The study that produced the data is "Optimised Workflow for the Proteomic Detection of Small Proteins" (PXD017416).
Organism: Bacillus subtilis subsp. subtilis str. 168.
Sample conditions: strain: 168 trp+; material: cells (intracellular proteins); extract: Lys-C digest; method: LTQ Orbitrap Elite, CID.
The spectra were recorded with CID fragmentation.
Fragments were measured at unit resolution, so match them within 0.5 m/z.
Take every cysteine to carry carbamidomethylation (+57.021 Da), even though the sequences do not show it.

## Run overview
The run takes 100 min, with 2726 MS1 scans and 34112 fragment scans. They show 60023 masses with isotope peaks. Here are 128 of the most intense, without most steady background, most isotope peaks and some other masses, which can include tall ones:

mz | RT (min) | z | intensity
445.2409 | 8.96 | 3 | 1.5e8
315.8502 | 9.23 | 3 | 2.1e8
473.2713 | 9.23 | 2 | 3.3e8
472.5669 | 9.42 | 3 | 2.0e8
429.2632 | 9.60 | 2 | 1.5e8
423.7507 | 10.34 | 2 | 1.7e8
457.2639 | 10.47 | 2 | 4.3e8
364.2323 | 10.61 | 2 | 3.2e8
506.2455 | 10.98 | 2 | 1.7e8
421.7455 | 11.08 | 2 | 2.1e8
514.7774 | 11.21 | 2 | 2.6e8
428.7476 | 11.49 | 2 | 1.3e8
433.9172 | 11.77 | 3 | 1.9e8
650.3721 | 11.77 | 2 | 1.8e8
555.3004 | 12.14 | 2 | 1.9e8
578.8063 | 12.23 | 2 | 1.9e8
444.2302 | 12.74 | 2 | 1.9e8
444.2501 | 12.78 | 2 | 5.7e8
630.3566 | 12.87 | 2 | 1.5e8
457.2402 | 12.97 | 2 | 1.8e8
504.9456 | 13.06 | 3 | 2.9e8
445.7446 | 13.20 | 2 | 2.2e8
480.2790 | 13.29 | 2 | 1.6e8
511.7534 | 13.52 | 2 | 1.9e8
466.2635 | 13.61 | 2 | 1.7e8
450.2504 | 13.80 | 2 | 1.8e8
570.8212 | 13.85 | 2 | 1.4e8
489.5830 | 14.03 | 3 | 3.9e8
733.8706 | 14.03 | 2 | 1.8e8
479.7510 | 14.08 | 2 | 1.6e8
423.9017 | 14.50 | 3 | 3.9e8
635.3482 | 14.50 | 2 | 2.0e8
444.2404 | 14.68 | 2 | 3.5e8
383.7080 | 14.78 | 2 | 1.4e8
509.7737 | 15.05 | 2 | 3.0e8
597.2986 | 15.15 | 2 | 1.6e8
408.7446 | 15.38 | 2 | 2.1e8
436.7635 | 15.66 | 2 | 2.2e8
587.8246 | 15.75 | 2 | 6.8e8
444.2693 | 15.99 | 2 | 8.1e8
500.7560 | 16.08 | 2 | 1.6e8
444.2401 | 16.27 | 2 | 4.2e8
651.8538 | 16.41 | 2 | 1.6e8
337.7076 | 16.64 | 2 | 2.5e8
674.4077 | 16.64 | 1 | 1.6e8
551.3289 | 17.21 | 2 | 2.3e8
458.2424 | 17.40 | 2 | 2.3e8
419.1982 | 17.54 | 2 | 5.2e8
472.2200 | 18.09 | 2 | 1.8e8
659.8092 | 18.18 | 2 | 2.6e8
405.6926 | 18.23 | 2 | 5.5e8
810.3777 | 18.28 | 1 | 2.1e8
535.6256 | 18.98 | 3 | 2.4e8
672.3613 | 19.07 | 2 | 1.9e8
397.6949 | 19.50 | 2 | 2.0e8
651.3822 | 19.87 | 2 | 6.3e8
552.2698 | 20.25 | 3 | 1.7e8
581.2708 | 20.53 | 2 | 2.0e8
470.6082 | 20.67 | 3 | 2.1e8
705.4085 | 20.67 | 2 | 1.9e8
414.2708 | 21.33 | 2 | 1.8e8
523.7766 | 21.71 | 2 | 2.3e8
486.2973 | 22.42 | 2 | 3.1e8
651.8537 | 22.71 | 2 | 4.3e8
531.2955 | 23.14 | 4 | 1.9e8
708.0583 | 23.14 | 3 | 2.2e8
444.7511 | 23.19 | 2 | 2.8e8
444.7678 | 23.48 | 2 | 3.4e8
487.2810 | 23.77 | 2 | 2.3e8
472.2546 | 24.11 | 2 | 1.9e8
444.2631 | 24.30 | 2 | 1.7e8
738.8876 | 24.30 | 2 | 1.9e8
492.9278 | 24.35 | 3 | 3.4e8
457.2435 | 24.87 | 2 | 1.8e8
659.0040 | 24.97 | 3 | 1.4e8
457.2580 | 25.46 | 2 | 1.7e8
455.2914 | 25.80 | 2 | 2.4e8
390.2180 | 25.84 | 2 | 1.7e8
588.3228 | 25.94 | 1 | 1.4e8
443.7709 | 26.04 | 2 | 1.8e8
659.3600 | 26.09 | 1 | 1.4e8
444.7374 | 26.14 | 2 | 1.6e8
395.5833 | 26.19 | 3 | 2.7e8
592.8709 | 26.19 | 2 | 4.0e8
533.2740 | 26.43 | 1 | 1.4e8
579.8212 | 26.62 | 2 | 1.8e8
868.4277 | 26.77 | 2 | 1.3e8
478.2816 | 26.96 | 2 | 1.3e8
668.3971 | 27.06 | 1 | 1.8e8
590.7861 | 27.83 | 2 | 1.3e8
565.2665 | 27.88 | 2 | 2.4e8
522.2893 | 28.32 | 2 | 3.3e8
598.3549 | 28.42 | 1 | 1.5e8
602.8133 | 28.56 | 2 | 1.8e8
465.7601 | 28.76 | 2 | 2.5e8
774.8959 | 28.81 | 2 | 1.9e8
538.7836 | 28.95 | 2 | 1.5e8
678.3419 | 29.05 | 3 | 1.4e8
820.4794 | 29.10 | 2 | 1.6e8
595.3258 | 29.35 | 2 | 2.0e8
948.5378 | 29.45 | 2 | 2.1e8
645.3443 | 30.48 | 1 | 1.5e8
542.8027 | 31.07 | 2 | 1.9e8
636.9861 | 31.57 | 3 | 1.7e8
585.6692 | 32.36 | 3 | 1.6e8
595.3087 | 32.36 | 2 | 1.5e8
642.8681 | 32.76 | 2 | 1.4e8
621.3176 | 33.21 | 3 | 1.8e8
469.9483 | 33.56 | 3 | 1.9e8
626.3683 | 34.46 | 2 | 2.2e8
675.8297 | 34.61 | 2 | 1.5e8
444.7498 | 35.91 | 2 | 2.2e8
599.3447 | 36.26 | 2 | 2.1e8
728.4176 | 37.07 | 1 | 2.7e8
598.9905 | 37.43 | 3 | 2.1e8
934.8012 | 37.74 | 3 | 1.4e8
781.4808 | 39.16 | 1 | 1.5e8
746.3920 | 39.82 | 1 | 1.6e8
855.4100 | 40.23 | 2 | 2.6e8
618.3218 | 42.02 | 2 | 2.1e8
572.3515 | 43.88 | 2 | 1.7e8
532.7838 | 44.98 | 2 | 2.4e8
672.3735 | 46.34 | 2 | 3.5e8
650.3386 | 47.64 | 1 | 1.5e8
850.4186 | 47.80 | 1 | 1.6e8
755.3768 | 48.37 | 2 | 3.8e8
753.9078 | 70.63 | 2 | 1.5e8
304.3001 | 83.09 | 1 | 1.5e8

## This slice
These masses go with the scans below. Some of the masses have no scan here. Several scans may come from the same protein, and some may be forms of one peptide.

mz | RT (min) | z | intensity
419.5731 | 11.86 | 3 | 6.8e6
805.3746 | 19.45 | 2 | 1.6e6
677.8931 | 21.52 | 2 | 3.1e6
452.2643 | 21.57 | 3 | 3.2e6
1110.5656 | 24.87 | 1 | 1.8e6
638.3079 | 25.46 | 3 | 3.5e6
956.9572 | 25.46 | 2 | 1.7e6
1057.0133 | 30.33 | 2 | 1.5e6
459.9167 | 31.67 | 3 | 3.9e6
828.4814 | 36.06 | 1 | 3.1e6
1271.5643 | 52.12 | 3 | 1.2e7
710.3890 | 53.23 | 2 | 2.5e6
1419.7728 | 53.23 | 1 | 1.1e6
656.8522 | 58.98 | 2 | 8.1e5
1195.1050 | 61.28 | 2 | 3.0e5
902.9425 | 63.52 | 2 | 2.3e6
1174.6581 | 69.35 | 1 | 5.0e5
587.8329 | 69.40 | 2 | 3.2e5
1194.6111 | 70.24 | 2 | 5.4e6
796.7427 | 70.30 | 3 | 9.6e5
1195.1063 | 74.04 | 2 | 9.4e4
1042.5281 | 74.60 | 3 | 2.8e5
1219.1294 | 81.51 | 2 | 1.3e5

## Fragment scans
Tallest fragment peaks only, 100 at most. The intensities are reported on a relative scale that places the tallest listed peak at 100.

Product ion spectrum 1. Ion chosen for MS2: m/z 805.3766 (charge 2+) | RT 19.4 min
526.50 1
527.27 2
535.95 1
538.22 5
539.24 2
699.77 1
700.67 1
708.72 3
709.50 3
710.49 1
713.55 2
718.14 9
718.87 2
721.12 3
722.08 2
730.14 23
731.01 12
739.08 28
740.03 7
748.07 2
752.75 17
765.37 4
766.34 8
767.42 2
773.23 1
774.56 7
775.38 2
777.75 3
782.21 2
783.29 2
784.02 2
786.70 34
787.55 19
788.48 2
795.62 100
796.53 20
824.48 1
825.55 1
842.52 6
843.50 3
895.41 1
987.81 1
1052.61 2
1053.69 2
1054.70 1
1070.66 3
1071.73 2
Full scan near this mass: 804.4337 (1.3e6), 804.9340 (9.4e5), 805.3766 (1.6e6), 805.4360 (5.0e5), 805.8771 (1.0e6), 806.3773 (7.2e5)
Fragment ions: no assignments
Candidate peptides: no confident match

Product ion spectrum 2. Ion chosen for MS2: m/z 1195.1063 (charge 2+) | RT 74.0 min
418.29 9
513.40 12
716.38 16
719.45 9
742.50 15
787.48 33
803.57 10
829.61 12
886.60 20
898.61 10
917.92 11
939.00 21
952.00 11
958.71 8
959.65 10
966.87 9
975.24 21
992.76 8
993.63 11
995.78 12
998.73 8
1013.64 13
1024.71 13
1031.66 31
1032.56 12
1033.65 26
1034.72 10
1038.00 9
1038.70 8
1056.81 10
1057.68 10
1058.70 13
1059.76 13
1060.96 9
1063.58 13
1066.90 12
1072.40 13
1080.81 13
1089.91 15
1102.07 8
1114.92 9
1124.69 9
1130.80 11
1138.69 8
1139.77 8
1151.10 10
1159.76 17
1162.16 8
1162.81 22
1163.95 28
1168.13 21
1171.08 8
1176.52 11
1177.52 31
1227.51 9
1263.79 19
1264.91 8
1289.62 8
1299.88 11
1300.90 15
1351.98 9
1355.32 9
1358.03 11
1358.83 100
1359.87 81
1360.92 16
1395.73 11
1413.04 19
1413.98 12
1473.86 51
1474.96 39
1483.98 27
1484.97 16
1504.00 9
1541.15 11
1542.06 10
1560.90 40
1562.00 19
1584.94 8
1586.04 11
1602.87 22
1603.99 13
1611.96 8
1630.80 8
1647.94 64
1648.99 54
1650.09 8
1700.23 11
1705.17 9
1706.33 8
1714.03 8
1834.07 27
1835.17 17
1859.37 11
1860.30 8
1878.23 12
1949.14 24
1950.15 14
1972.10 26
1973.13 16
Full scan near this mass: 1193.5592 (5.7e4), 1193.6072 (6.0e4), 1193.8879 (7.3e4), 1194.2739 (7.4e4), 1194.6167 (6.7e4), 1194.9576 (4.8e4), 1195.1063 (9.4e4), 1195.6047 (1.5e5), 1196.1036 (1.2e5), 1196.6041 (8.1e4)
Fragment ions:
m/z 418.29: y4+
m/z 716.38: y7+ +NAL
m/z 787.48: y8+ +A
m/z 886.60: y9+ +V
m/z 1033.65: y10+ +F
m/z 1162.81: y11+ +E
m/z 1358.83: y13+ +PV
m/z 1473.86: y14+ +D
m/z 1560.90: y15+ +S
m/z 1647.94: y16+ +S
m/z 1834.07: y17+ +W
m/z 1949.14: y18+ +N(deam)
m/z 975.24: y18++
m/z 1024.71: y19++ +V
m/z 1138.69: y21++ +DI
m/z 742.50: b6+
m/z 829.61: b7+ +S
m/z 1031.66: b9+ +SD
m/z 1602.87: b14+
m/z 1972.10: b18+
m/z 513.40: y5-H2O+
m/z 898.61: b8-H2O+
m/z 1013.64: b9-H2O+
m/z 1584.94: b14-H2O+
m/z 1032.56: b9+ iso1
m/z 1034.72: y10+ iso1
m/z 1359.87: y13+ iso1
m/z 1474.96: y14+ iso1
m/z 1562.00: y15+ iso1
m/z 1603.99: b14+ iso1
m/z 1648.99: y16+ iso1
m/z 1835.17: y17+ iso1
m/z 1950.15: y18+ iso1
m/z 1973.13: b18+ iso1
Candidate peptides:
1. IDIVN(deam)WSSDPVEFVANALSPSK, 0.80
From: Transcription termination/antitermination protein NusA (nusA, P32727), if the peptide is right

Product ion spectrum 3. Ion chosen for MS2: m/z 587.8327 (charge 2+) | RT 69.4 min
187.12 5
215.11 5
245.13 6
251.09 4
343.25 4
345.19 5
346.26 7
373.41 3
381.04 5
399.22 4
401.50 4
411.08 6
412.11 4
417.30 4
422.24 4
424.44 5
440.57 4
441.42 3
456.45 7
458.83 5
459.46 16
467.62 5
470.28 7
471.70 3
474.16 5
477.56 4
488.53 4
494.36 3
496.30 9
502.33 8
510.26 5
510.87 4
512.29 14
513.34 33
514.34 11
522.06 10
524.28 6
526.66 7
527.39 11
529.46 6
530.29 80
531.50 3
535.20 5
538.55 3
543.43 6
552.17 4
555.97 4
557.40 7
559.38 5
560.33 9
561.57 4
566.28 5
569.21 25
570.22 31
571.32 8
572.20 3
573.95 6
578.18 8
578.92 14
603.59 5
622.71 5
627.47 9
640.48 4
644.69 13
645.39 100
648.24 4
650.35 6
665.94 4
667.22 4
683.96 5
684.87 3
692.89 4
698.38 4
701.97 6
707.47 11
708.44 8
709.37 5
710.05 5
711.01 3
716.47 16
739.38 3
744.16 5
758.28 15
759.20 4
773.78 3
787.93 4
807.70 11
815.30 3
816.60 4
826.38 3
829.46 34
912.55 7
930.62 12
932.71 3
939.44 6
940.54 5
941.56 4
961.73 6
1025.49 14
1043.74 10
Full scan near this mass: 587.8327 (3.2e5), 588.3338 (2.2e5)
Fragment ions:
m/z 245.13: y2+ +IL
m/z 346.26: y3+ +T
m/z 459.46: y4+ +L
m/z 645.39: y6+ +DA
m/z 758.28: y7+ +L
m/z 417.30: b4+
m/z 716.47: b7+ +LDA
m/z 829.46: b8+ +L
m/z 930.62: b9+ +T
m/z 1043.74: b10+ +I
m/z 399.22: b4-H2O+
m/z 512.29: b5-H2O+
m/z 698.38: b7-H2O+
m/z 912.55: b9-H2O+
m/z 1025.49: b10-H2O+
m/z 502.33: a5+
m/z 530.29: y5+ or b5+
m/z 627.47: b6-H2O+ or y6-H2O+
m/z 578.92: precursor-H2O++
m/z 759.20: y7+ iso1
Candidate peptides:
1. SSELLDALTIL, 0.99
From: Transcription termination/antitermination protein NusA (nusA, P32727)

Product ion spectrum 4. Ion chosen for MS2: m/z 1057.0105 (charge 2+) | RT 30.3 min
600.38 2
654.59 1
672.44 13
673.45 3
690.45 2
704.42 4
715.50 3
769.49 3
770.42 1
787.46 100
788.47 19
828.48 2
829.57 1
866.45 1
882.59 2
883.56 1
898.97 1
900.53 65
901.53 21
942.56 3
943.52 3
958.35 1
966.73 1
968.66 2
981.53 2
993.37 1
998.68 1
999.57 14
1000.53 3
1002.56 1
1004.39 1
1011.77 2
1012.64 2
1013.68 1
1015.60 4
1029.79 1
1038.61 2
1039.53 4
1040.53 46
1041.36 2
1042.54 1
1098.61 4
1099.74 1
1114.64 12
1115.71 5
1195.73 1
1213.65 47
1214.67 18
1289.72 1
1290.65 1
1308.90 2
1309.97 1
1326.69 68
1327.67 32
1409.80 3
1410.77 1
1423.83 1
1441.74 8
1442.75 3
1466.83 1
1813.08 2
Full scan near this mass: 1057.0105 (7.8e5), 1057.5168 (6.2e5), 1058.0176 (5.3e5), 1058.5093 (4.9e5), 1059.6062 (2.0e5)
Fragment ions:
m/z 704.42: y7+
m/z 900.53: y9+ +PV
m/z 1015.60: y10+ +D
m/z 1114.64: y11+ +V
m/z 1326.69: y13+ +PD
m/z 1441.74: y14+ +D
m/z 672.44: b6+
m/z 787.46: b7+ +D
m/z 999.57: b9+ +PD
m/z 1098.61: b10+ +V
m/z 1213.65: b11+ +D
m/z 1409.80: b13+ +PV
m/z 1466.83: b14+ +G
m/z 1813.08: b17+ +SCV
m/z 882.59: y9-H2O+
m/z 769.49: b7-H2O+
m/z 673.45: b6+ iso1
m/z 788.47: b7+ iso1
m/z 901.53: y9+ iso1
m/z 1099.74: b10+ iso1
m/z 1115.71: y11+ iso1
m/z 1214.67: b11+ iso1
m/z 1327.67: y13+ iso1
m/z 1410.77: b13+ iso1
m/z 1442.75: y14+ iso1
Candidate peptides:
1. ISVRTDDPDVDPVGSCVGPK, 0.99
From: Transcription termination/antitermination protein NusA (nusA, P32727)

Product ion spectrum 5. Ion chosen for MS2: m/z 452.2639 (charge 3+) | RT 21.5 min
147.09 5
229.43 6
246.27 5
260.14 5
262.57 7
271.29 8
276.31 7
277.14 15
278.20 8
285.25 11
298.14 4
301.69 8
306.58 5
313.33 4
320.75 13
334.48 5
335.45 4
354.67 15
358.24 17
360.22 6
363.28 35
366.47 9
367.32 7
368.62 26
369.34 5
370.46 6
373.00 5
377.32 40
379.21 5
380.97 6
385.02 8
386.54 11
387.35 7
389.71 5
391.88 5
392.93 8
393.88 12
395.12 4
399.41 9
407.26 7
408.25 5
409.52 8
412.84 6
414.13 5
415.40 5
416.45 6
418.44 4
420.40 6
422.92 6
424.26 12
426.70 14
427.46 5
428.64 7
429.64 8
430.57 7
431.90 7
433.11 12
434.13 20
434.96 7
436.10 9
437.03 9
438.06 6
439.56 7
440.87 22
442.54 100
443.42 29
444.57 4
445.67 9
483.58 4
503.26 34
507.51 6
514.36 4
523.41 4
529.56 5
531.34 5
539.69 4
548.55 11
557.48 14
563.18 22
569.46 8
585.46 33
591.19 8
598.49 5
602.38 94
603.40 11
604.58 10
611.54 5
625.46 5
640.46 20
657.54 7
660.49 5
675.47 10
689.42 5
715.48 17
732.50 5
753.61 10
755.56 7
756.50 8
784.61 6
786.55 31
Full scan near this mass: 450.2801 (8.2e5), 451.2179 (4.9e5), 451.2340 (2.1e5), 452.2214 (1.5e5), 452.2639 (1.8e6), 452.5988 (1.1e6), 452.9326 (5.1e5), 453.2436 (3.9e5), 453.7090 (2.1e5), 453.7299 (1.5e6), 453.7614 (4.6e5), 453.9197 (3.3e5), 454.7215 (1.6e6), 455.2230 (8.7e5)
Fragment ions:
m/z 147.09: y1+ +K
m/z 260.14: y2+ +L
m/z 503.26: y4+ +NE
m/z 602.38: y5+ +V
m/z 301.69: y5++
m/z 715.48: y6+ +I
m/z 358.24: y6++
m/z 786.55: y7+ +A
m/z 393.88: y7++
m/z 585.46: y10++ +RVQ
m/z 569.46: b5+
m/z 285.25: b5++
m/z 640.46: b6+ +A
m/z 320.75: b6++
m/z 753.61: b7+ +I
m/z 377.32: b7++
m/z 426.70: b8++ +V
m/z 548.55: b10++ +NE
m/z 424.26: b4-NH3+
m/z 603.40: y5+ iso1
Candidate peptides:
1. GQRVQAIVNELK, 0.99
From: Transcription termination/antitermination protein NusA (nusA, P32727)

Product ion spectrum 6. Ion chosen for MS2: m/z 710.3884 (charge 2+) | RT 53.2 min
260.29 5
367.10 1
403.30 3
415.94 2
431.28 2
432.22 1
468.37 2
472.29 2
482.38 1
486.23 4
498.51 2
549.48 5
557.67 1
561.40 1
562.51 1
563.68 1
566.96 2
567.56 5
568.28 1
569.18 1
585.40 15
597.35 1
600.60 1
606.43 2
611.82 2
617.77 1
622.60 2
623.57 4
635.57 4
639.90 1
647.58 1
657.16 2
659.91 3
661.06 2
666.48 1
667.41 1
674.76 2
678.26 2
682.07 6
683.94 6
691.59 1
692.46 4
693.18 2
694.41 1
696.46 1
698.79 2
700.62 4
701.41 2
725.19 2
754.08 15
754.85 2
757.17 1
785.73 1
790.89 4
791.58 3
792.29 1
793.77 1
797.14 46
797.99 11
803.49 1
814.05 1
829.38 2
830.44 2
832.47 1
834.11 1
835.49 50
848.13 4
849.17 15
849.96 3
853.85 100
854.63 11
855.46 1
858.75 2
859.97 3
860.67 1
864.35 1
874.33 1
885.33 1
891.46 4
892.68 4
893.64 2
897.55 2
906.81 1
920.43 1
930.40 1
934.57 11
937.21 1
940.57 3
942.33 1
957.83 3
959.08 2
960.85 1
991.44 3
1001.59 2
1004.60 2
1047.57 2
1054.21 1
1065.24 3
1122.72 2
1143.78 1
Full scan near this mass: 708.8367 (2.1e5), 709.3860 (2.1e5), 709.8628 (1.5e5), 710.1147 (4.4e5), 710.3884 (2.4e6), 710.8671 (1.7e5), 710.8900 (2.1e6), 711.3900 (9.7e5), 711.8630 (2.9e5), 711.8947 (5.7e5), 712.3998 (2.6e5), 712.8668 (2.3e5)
Fragment ions:
m/z 623.57: y5+
m/z 835.49: y7+ +PD
m/z 934.57: y8+ +V
m/z 486.23: b5+
m/z 585.40: b6+ +V
m/z 797.14: b8+ +PD
m/z 567.56: b6-H2O+
m/z 797.99: b8+ iso1
Candidate peptides:
1. ATTVIVPDYQLSL, 0.95
From: Transcription termination/antitermination protein NusA (nusA, P32727)

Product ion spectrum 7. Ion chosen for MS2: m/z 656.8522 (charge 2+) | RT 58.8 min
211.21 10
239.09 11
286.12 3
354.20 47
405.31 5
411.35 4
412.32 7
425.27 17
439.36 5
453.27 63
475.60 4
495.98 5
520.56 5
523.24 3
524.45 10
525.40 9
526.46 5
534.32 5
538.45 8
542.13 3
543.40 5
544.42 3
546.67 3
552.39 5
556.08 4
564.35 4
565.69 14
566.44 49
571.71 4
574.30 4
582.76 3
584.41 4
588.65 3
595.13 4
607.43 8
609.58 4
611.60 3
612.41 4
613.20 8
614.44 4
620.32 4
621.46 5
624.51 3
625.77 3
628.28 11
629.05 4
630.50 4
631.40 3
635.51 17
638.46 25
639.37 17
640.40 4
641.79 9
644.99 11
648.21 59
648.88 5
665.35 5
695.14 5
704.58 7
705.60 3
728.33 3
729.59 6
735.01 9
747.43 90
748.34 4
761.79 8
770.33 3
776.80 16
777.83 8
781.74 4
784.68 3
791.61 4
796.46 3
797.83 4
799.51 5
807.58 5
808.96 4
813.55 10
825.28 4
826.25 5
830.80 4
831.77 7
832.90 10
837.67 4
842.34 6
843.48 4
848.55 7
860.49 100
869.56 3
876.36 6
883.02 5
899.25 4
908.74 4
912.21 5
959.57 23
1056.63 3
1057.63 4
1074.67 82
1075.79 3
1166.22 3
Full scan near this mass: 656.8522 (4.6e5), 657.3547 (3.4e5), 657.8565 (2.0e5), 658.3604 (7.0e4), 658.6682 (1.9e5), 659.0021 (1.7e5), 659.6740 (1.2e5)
Fragment ions:
m/z 405.31: y3+ +EEK
m/z 534.32: y4+ +E
m/z 747.43: y6+ +VN
m/z 860.49: y7+ +I
m/z 959.57: y8+ +V
m/z 1074.67: y9+ +D
m/z 239.09: b2+ +(+26)-VL
m/z 354.20: b3+ +D
m/z 453.27: b4+ +V
m/z 566.44: b5+ +I
m/z 1056.63: y9-H2O+
m/z 211.21: a2+
m/z 425.27: a4+
m/z 748.34: y6+ iso1
m/z 1075.79: y9+ iso1
Candidate peptides:
1. (+26)-VLDVIVNEEEK, 0.90
From: Transcription termination/antitermination protein NusA (nusA, P32727)

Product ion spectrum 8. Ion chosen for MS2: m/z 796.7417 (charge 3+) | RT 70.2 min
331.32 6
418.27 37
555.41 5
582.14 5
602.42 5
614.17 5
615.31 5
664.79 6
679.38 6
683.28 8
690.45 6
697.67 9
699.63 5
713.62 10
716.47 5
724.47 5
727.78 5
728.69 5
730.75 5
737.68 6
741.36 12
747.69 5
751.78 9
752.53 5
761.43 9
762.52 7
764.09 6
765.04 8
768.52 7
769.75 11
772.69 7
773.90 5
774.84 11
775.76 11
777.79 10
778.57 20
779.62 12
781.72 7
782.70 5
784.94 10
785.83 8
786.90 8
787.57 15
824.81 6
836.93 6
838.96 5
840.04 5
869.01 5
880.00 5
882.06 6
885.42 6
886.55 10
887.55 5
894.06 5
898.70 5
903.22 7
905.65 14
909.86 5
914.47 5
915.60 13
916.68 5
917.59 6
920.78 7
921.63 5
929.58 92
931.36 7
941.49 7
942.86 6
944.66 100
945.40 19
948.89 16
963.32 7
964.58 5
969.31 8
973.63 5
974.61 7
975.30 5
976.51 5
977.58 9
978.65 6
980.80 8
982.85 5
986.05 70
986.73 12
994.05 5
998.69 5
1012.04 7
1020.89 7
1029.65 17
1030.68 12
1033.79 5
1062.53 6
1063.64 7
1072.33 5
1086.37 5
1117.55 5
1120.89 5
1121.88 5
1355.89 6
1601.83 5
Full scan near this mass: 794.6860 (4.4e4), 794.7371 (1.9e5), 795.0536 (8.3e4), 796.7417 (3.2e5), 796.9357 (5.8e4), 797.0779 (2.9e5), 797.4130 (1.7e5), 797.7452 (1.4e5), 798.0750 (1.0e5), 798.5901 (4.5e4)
Fragment ions:
m/z 331.32: y3+ +PSK
m/z 418.27: y4+ +S
m/z 602.42: y6+ +AL
m/z 716.47: y7+ +N
m/z 787.57: y8+ +A
m/z 886.55: y9+ +V
m/z 1033.79: y10+ +F
m/z 737.68: y14++
m/z 917.59: y17++ +WSS
m/z 974.61: y18++ +N
m/z 555.41: b5+
m/z 741.36: b6+ +W
m/z 915.60: b8+ +SS
m/z 1355.89: b12+
m/z 751.78: b13++ +F
m/z 1601.83: b14+ +V
m/z 929.58: b17++ +ANA
m/z 986.05: b18++ +L
m/z 1029.65: b19++ +S
m/z 724.47: b6-NH3+
m/z 887.55: y9+ iso1
m/z 916.68: b8+ iso1
Candidate peptides:
1. IDIVNWSSDPVEFVANALSPSK, 0.99
From: Transcription termination/antitermination protein NusA (nusA, P32727)

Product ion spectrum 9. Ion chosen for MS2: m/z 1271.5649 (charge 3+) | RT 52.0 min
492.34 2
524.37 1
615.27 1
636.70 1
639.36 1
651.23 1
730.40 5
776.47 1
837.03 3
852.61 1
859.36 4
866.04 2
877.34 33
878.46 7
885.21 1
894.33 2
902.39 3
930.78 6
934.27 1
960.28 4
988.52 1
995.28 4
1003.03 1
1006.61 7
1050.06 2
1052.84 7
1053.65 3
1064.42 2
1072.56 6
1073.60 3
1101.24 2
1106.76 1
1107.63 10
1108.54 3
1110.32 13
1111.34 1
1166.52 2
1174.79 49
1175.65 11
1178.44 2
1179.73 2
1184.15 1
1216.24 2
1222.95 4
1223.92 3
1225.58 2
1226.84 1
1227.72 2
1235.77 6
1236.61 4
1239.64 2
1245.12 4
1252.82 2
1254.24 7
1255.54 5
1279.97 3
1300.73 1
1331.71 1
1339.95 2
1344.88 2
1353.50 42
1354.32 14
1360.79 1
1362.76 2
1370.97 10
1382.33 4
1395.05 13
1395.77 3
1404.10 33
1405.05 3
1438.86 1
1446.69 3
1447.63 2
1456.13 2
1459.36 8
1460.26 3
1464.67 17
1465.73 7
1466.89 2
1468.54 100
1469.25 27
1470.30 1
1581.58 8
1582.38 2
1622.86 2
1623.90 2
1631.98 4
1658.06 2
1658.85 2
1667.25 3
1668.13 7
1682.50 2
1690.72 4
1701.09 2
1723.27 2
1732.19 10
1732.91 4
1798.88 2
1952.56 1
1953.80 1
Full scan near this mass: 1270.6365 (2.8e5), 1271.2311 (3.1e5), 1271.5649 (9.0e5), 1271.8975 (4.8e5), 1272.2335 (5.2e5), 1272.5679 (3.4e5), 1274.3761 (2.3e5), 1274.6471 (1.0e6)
Fragment ions: no assignments
Candidate peptides: no reliable match

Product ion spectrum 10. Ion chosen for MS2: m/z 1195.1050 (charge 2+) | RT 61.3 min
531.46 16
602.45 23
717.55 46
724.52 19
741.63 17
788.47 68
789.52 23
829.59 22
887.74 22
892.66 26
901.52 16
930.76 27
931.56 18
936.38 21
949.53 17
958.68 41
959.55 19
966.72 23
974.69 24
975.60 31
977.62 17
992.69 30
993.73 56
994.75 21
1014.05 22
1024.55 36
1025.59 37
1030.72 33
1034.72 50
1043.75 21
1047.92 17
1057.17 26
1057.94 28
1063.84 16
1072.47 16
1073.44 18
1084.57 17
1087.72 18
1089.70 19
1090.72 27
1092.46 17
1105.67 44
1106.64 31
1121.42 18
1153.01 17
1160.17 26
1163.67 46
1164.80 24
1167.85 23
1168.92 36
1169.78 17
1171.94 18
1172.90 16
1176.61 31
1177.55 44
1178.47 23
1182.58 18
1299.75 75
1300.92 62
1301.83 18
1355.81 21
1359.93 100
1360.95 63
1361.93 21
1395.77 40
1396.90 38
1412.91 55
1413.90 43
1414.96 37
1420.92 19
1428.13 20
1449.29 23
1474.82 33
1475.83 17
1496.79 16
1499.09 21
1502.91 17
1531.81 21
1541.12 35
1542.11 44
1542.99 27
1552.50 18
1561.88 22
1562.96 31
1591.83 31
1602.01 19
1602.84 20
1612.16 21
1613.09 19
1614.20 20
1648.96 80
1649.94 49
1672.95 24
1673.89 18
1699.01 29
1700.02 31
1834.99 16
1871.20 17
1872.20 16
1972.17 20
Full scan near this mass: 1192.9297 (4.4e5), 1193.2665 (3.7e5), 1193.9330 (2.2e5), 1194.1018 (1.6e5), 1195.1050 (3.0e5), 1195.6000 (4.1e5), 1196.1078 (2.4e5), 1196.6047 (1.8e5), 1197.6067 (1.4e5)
Against scan 8, this peptide measures about 0.99 Da heavier. The peaks in common include that scan's b6+, b12+, b14+ and y6+.
Fragment ions:
m/z 531.46: y5+
m/z 602.45: y6+ +A
m/z 717.55: y7+ +N(deam)
m/z 788.47: y8+ +A
m/z 887.74: y9+ +V
m/z 1034.72: y10+ +F
m/z 1163.67: y11+ +E
m/z 1359.93: y13+ +PV
m/z 1474.82: y14+ +D
m/z 1561.88: y15+ +S
m/z 1648.96: y16+ +S
m/z 1834.99: y17+ +W
m/z 1024.55: y19++ +VN
m/z 741.63: b6+
m/z 1030.72: b9+ +SSD
m/z 1355.81: b12+ +PVE
m/z 1502.91: b13+ +F
m/z 1602.01: b14+ +V
m/z 1672.95: b15+ +A
m/z 1972.17: b18+ +N(deam)AL
m/z 724.52: b6-NH3+
m/z 789.52: y8+ iso1
m/z 1164.80: y11+ iso1
m/z 1360.95: y13+ iso1
m/z 1475.83: y14+ iso1
m/z 1602.84: b14+ iso1
m/z 1649.94: y16+ iso1
m/z 1673.89: b15+ iso1
Candidate peptides:
1. IDIVNWSSDPVEFVAN(deam)ALSPSK, 0.98
From: Transcription termination/antitermination protein NusA (nusA, P32727)

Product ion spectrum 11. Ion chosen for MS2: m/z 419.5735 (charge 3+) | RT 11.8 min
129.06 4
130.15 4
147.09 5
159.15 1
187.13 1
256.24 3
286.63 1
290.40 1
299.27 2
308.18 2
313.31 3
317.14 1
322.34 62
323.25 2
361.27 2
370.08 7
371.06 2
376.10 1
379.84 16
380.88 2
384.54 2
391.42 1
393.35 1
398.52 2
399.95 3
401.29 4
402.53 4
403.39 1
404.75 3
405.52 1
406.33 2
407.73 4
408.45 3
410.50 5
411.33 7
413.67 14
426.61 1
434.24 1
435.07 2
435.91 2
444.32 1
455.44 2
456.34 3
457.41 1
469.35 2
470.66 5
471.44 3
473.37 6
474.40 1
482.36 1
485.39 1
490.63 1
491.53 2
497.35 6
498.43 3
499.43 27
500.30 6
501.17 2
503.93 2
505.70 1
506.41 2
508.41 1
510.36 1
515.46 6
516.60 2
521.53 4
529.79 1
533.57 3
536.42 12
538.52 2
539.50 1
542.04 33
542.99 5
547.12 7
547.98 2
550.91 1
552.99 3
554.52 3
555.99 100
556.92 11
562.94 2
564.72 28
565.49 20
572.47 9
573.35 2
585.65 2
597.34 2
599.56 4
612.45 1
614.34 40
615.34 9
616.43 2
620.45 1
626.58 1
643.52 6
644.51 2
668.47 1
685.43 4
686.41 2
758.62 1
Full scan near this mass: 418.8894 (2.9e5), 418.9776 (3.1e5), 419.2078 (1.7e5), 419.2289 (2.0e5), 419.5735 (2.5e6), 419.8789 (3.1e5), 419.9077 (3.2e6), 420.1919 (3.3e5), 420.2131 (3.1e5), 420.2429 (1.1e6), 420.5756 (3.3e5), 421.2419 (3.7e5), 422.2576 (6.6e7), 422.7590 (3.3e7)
Fragment ions:
m/z 147.09: y1+ +K
m/z 473.37: y4+ +RGL
m/z 572.47: y5+ +V
m/z 643.52: y6+ +A
m/z 322.34: y6++
m/z 379.84: y7++ +D
m/z 256.24: b2+ +RV
m/z 614.34: b5+ +NED
m/z 685.43: b6+ +A
m/z 555.99: b10++
m/z 130.15: y1-NH3+
m/z 456.34: y4-NH3+
m/z 542.04: y10-H2O++
m/z 499.43: b9++ or b4+
m/z 413.67: precursor-H2O+++
m/z 457.41: y4-NH3+ iso1
m/z 474.40: y4+ iso1
m/z 573.35: y5+ iso1
m/z 615.34: b5+ iso1
m/z 644.51: y6+ iso1
m/z 686.41: b6+ iso1
Candidate peptides:
1. RVNEDAVRGLK, 0.99
From: Putative HMP/thiamine-binding protein YkoF (ykoF, O34911)

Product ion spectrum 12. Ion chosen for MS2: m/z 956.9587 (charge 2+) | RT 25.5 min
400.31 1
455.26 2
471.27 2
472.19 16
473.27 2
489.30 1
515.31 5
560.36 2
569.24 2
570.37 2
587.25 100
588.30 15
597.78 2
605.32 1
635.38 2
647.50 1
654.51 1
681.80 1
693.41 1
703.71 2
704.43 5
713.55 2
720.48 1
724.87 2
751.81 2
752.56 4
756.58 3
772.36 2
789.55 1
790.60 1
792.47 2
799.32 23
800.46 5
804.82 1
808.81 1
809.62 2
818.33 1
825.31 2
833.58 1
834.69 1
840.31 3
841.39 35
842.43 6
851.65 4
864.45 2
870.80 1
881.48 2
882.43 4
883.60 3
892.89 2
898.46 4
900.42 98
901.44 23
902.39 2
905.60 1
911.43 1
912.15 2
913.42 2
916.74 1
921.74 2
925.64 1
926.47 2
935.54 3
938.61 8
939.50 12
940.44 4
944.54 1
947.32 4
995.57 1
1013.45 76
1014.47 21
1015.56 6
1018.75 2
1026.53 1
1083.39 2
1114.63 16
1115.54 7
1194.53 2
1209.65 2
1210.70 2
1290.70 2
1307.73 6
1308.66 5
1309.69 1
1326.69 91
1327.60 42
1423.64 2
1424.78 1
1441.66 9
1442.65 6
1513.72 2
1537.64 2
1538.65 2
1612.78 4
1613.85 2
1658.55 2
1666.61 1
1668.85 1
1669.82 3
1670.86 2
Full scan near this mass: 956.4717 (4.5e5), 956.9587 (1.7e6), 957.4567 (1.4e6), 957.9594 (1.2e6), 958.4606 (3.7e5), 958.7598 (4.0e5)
Against scan 4, the neutral mass is about 200.10 Da lighter. Shared peaks include that scan's y7+, y9+, y11+, y13+ and y14+. Moved by the same mass: that scan's b6+ to 472.19 (b4+ here), b7+ to 587.25 (b5+ here), b9+ to 799.32 (b7+ here), b10+ to 898.46 (b8+ here), b11+ to 1013.45 (b9+ here).
Fragment ions:
m/z 560.36: y5+
m/z 704.43: y7+ +GS
m/z 900.42: y9+ +PV
m/z 1114.63: y11+ +VD
m/z 1326.69: y13+ +PD
m/z 1441.66: y14+ +D
m/z 472.19: b4+
m/z 587.25: b5+ +D
m/z 799.32: b7+ +PD
m/z 898.46: b8+ +V
m/z 1013.45: b9+ +D
m/z 1209.65: b11+ +PV
m/z 1612.78: b15+
m/z 1669.82: b16+ +G
m/z 882.43: y9-H2O+
m/z 569.24: b5-H2O+
m/z 881.48: b8-NH3+
m/z 473.27: b4+ iso1
m/z 588.30: b5+ iso1
m/z 800.46: b7+ iso1
m/z 901.44: y9+ iso1
m/z 1014.47: b9+ iso1
m/z 1115.54: y11+ iso1
m/z 1210.70: b11+ iso1
m/z 1327.60: y13+ iso1
m/z 1442.65: y14+ iso1
m/z 1613.85: b15+ iso1
m/z 1670.86: b16+ iso1
Candidate peptides:
1. VRTDDPDVDPVGSCVGPK, 0.99
From: Transcription termination/antitermination protein NusA (nusA, P32727)

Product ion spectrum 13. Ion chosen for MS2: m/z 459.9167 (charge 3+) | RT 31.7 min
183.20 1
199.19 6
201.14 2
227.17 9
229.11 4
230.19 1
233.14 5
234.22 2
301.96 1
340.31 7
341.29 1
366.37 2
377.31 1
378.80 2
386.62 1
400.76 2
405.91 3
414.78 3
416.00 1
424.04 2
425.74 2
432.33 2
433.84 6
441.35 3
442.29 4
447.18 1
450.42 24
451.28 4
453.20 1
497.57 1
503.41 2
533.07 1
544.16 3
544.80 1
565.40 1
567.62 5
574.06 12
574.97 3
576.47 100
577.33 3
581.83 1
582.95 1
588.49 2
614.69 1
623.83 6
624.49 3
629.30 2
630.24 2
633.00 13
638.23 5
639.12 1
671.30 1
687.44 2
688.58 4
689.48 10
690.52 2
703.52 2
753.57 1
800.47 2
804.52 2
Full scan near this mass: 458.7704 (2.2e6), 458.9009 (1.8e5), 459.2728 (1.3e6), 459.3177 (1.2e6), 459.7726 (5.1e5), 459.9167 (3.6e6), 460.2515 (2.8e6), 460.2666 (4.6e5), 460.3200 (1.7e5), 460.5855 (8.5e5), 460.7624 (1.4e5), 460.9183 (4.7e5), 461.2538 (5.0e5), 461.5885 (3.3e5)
Fragment ions:
m/z 804.52: y7+
m/z 576.47: y10++ +EFA
m/z 633.00: y11++ +I
m/z 227.17: b2+ +LI
m/z 574.06: b5+ +EFA
m/z 687.44: b6+ +I
m/z 199.19: a2+
m/z 574.97: b5+ iso1
Candidate peptides:
1. LIEFAINTSQNK, 0.65
From: (Poly)ribitol-phosphate teichoic acid beta-D-glucosyltransferase TarQ (tarQ, A0A165APY9), if the peptide is right

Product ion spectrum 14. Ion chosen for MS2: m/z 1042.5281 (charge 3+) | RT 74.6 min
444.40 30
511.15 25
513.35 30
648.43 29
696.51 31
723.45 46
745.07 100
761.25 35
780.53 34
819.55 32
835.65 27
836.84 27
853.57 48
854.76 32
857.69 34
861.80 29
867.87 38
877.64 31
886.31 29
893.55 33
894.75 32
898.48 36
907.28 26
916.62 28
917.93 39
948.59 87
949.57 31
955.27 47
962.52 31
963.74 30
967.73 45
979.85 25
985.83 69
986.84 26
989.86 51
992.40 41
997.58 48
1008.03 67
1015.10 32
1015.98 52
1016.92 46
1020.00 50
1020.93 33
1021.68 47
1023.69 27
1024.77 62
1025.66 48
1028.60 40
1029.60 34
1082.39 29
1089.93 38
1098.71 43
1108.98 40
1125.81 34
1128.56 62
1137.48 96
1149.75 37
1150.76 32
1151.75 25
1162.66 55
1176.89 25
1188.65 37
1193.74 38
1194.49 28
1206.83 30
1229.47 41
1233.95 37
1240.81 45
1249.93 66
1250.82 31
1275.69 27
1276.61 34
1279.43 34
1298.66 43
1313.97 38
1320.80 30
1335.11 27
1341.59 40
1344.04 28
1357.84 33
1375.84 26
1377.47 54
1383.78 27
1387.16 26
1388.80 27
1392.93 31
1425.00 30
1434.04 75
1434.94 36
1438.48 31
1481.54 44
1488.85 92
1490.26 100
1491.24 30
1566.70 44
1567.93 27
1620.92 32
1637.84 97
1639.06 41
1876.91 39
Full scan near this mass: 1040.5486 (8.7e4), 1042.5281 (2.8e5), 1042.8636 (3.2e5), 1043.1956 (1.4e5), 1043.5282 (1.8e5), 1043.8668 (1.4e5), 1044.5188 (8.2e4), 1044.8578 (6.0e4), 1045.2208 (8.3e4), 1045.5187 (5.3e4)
Fragment ions: no assignments
Candidate peptides: no peptide assigned

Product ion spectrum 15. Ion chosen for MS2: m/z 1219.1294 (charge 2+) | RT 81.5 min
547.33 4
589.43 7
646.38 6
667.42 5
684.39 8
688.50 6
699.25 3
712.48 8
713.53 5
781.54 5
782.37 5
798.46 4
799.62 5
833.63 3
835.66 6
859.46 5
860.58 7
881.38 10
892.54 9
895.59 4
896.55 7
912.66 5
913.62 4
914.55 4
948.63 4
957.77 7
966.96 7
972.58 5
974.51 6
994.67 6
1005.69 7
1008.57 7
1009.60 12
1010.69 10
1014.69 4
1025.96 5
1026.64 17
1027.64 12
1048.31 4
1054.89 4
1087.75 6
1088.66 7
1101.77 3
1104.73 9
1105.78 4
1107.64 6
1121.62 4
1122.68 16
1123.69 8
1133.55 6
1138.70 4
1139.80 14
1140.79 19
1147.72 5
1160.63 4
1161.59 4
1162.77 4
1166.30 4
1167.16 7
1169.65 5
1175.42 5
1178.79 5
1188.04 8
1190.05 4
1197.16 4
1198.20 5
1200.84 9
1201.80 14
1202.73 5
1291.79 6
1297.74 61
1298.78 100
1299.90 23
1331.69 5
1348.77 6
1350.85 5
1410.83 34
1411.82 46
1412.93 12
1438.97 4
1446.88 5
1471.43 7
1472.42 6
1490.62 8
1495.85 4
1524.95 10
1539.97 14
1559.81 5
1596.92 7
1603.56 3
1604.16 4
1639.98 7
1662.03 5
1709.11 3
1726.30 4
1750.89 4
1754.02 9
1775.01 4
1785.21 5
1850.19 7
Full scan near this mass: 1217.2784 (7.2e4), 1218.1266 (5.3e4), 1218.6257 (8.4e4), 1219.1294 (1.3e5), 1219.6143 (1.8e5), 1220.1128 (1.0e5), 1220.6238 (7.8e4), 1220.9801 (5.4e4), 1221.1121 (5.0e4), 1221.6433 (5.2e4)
Fragment ions:
m/z 712.48: y6+
m/z 859.46: y7+ +F
m/z 972.58: y8+ +L
m/z 1087.75: y9+ +D
m/z 1200.84: y10+ +L
m/z 1297.74: y11+ +P
m/z 1410.83: y12+ +L
m/z 1104.73: y19++
m/z 684.39: b6+
m/z 798.46: b7+ +N
m/z 1026.64: b9+ +DI
m/z 1139.80: b10+ +L
m/z 667.42: b6-NH3+
m/z 781.54: b7-NH3+
m/z 895.59: b8-H2O+
m/z 896.55: b8-NH3+
m/z 1008.57: b9-H2O+
m/z 1009.60: b9-NH3+
m/z 1121.62: b10-H2O+
m/z 1122.68: b10-NH3+
m/z 1446.88: b13-H2O+
m/z 713.53: y6+ iso1
m/z 1010.69: b9-NH3+ iso1
m/z 1027.64: b9+ iso1
m/z 1123.69: b10-NH3+ iso1
Candidate peptides:
1. DILNDINDILPLDLFSTETFK isolated at M+1, 0.80
2. DILNDIDDILPLDLFSTETFK, 0.10
Different peptides fit this precursor.
From: Toxin YqcG (yqcG, P45942), if the peptide is right

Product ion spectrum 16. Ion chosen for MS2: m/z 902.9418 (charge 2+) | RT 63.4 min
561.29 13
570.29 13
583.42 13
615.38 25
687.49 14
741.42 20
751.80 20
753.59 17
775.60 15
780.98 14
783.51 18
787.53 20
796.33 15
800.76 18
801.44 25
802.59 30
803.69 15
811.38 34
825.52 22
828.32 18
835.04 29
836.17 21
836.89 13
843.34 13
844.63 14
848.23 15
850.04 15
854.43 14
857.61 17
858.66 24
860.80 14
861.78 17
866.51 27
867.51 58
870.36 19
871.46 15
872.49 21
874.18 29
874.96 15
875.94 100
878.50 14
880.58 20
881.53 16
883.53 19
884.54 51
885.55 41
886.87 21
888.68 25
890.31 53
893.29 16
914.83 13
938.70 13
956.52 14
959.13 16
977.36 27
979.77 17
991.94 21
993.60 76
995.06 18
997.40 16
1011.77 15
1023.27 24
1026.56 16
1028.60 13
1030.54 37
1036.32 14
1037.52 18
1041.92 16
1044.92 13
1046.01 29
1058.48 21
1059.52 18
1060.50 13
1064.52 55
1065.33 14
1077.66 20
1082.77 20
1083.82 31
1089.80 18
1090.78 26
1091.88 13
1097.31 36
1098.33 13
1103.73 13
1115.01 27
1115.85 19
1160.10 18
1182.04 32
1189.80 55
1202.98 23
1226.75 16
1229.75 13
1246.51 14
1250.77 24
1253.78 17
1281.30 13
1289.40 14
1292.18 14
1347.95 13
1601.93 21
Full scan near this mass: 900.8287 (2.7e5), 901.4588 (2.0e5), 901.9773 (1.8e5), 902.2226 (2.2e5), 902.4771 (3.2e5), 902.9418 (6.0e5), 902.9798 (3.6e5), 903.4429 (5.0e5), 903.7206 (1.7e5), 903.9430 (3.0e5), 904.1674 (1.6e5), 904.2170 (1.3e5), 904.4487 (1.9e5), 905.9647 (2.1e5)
Relative to scan 10, this peptide measures about 584.33 Da lighter. Recurring here: that scan's b6+ and b9+. Shifted by that mass: scan 10's y14+ to 890.31 (y8+ here), y15+ to 977.36 (y9+ here), y16+ to 1064.52 (y10+ here).
Fragment ions:
m/z 890.31: y8+
m/z 977.36: y9+ +S
m/z 1064.52: y10+ +S
m/z 741.42: b6+
m/z 828.32: b7+ +S
m/z 1030.54: b9+ +SD
m/z 561.29: y5-H2O+
m/z 811.38: b7-NH3+
m/z 1065.33: y10+ iso1
Candidate peptides:
1. IDIVNWSSDPVEFVAN, 0.80
From: Transcription termination/antitermination protein NusA (nusA, P32727), if the peptide is right

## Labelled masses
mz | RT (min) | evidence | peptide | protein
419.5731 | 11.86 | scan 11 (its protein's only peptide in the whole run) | RVNEDAVRGLK | ykoF (rests on one peptide)
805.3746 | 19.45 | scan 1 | unassigned | -
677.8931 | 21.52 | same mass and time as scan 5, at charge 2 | GQRVQAIVNELK | nusA
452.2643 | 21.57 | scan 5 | GQRVQAIVNELK | nusA
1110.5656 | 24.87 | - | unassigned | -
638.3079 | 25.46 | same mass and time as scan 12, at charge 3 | VRTDDPDVDPVGSCVGPK | nusA
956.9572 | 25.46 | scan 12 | VRTDDPDVDPVGSCVGPK | nusA
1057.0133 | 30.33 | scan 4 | ISVRTDDPDVDPVGSCVGPK | nusA
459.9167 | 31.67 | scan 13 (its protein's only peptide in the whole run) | LIEFAINTSQNK (uncertain) | tarQ, if the peptide is right (rests on one peptide)
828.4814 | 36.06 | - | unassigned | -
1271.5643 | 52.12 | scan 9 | unassigned | -
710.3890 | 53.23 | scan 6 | ATTVIVPDYQLSL | nusA
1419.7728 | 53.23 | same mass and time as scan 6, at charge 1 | ATTVIVPDYQLSL | nusA
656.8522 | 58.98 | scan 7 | (+26)-VLDVIVNEEEK | nusA
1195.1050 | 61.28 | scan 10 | IDIVNWSSDPVEFVAN(deam)ALSPSK | nusA
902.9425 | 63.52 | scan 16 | IDIVNWSSDPVEFVAN (uncertain) | nusA, if the peptide is right
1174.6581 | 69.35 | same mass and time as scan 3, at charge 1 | SSELLDALTIL | nusA
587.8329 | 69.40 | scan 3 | SSELLDALTIL | nusA
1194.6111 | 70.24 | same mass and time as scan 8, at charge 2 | IDIVNWSSDPVEFVANALSPSK | nusA
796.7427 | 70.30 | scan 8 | IDIVNWSSDPVEFVANALSPSK | nusA
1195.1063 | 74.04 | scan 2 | IDIVN(deam)WSSDPVEFVANALSPSK (uncertain) | nusA, if the peptide is right
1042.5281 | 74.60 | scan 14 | unassigned | -
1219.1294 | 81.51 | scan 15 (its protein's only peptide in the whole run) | DILNDINDILPLDLFSTETFK isolated at M+1 (uncertain) | yqcG, if the peptide is right (rests on one peptide)

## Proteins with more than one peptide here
- Scans 3, 4, 5, 6, 7, 8, 10 and 12: 7 peptides of Transcription termination/antitermination protein NusA (nusA, P32727). These scans cover residues 2-12, 235-266 and 270-315 of its 371 residues. Scans 2 and 16 may belong here too.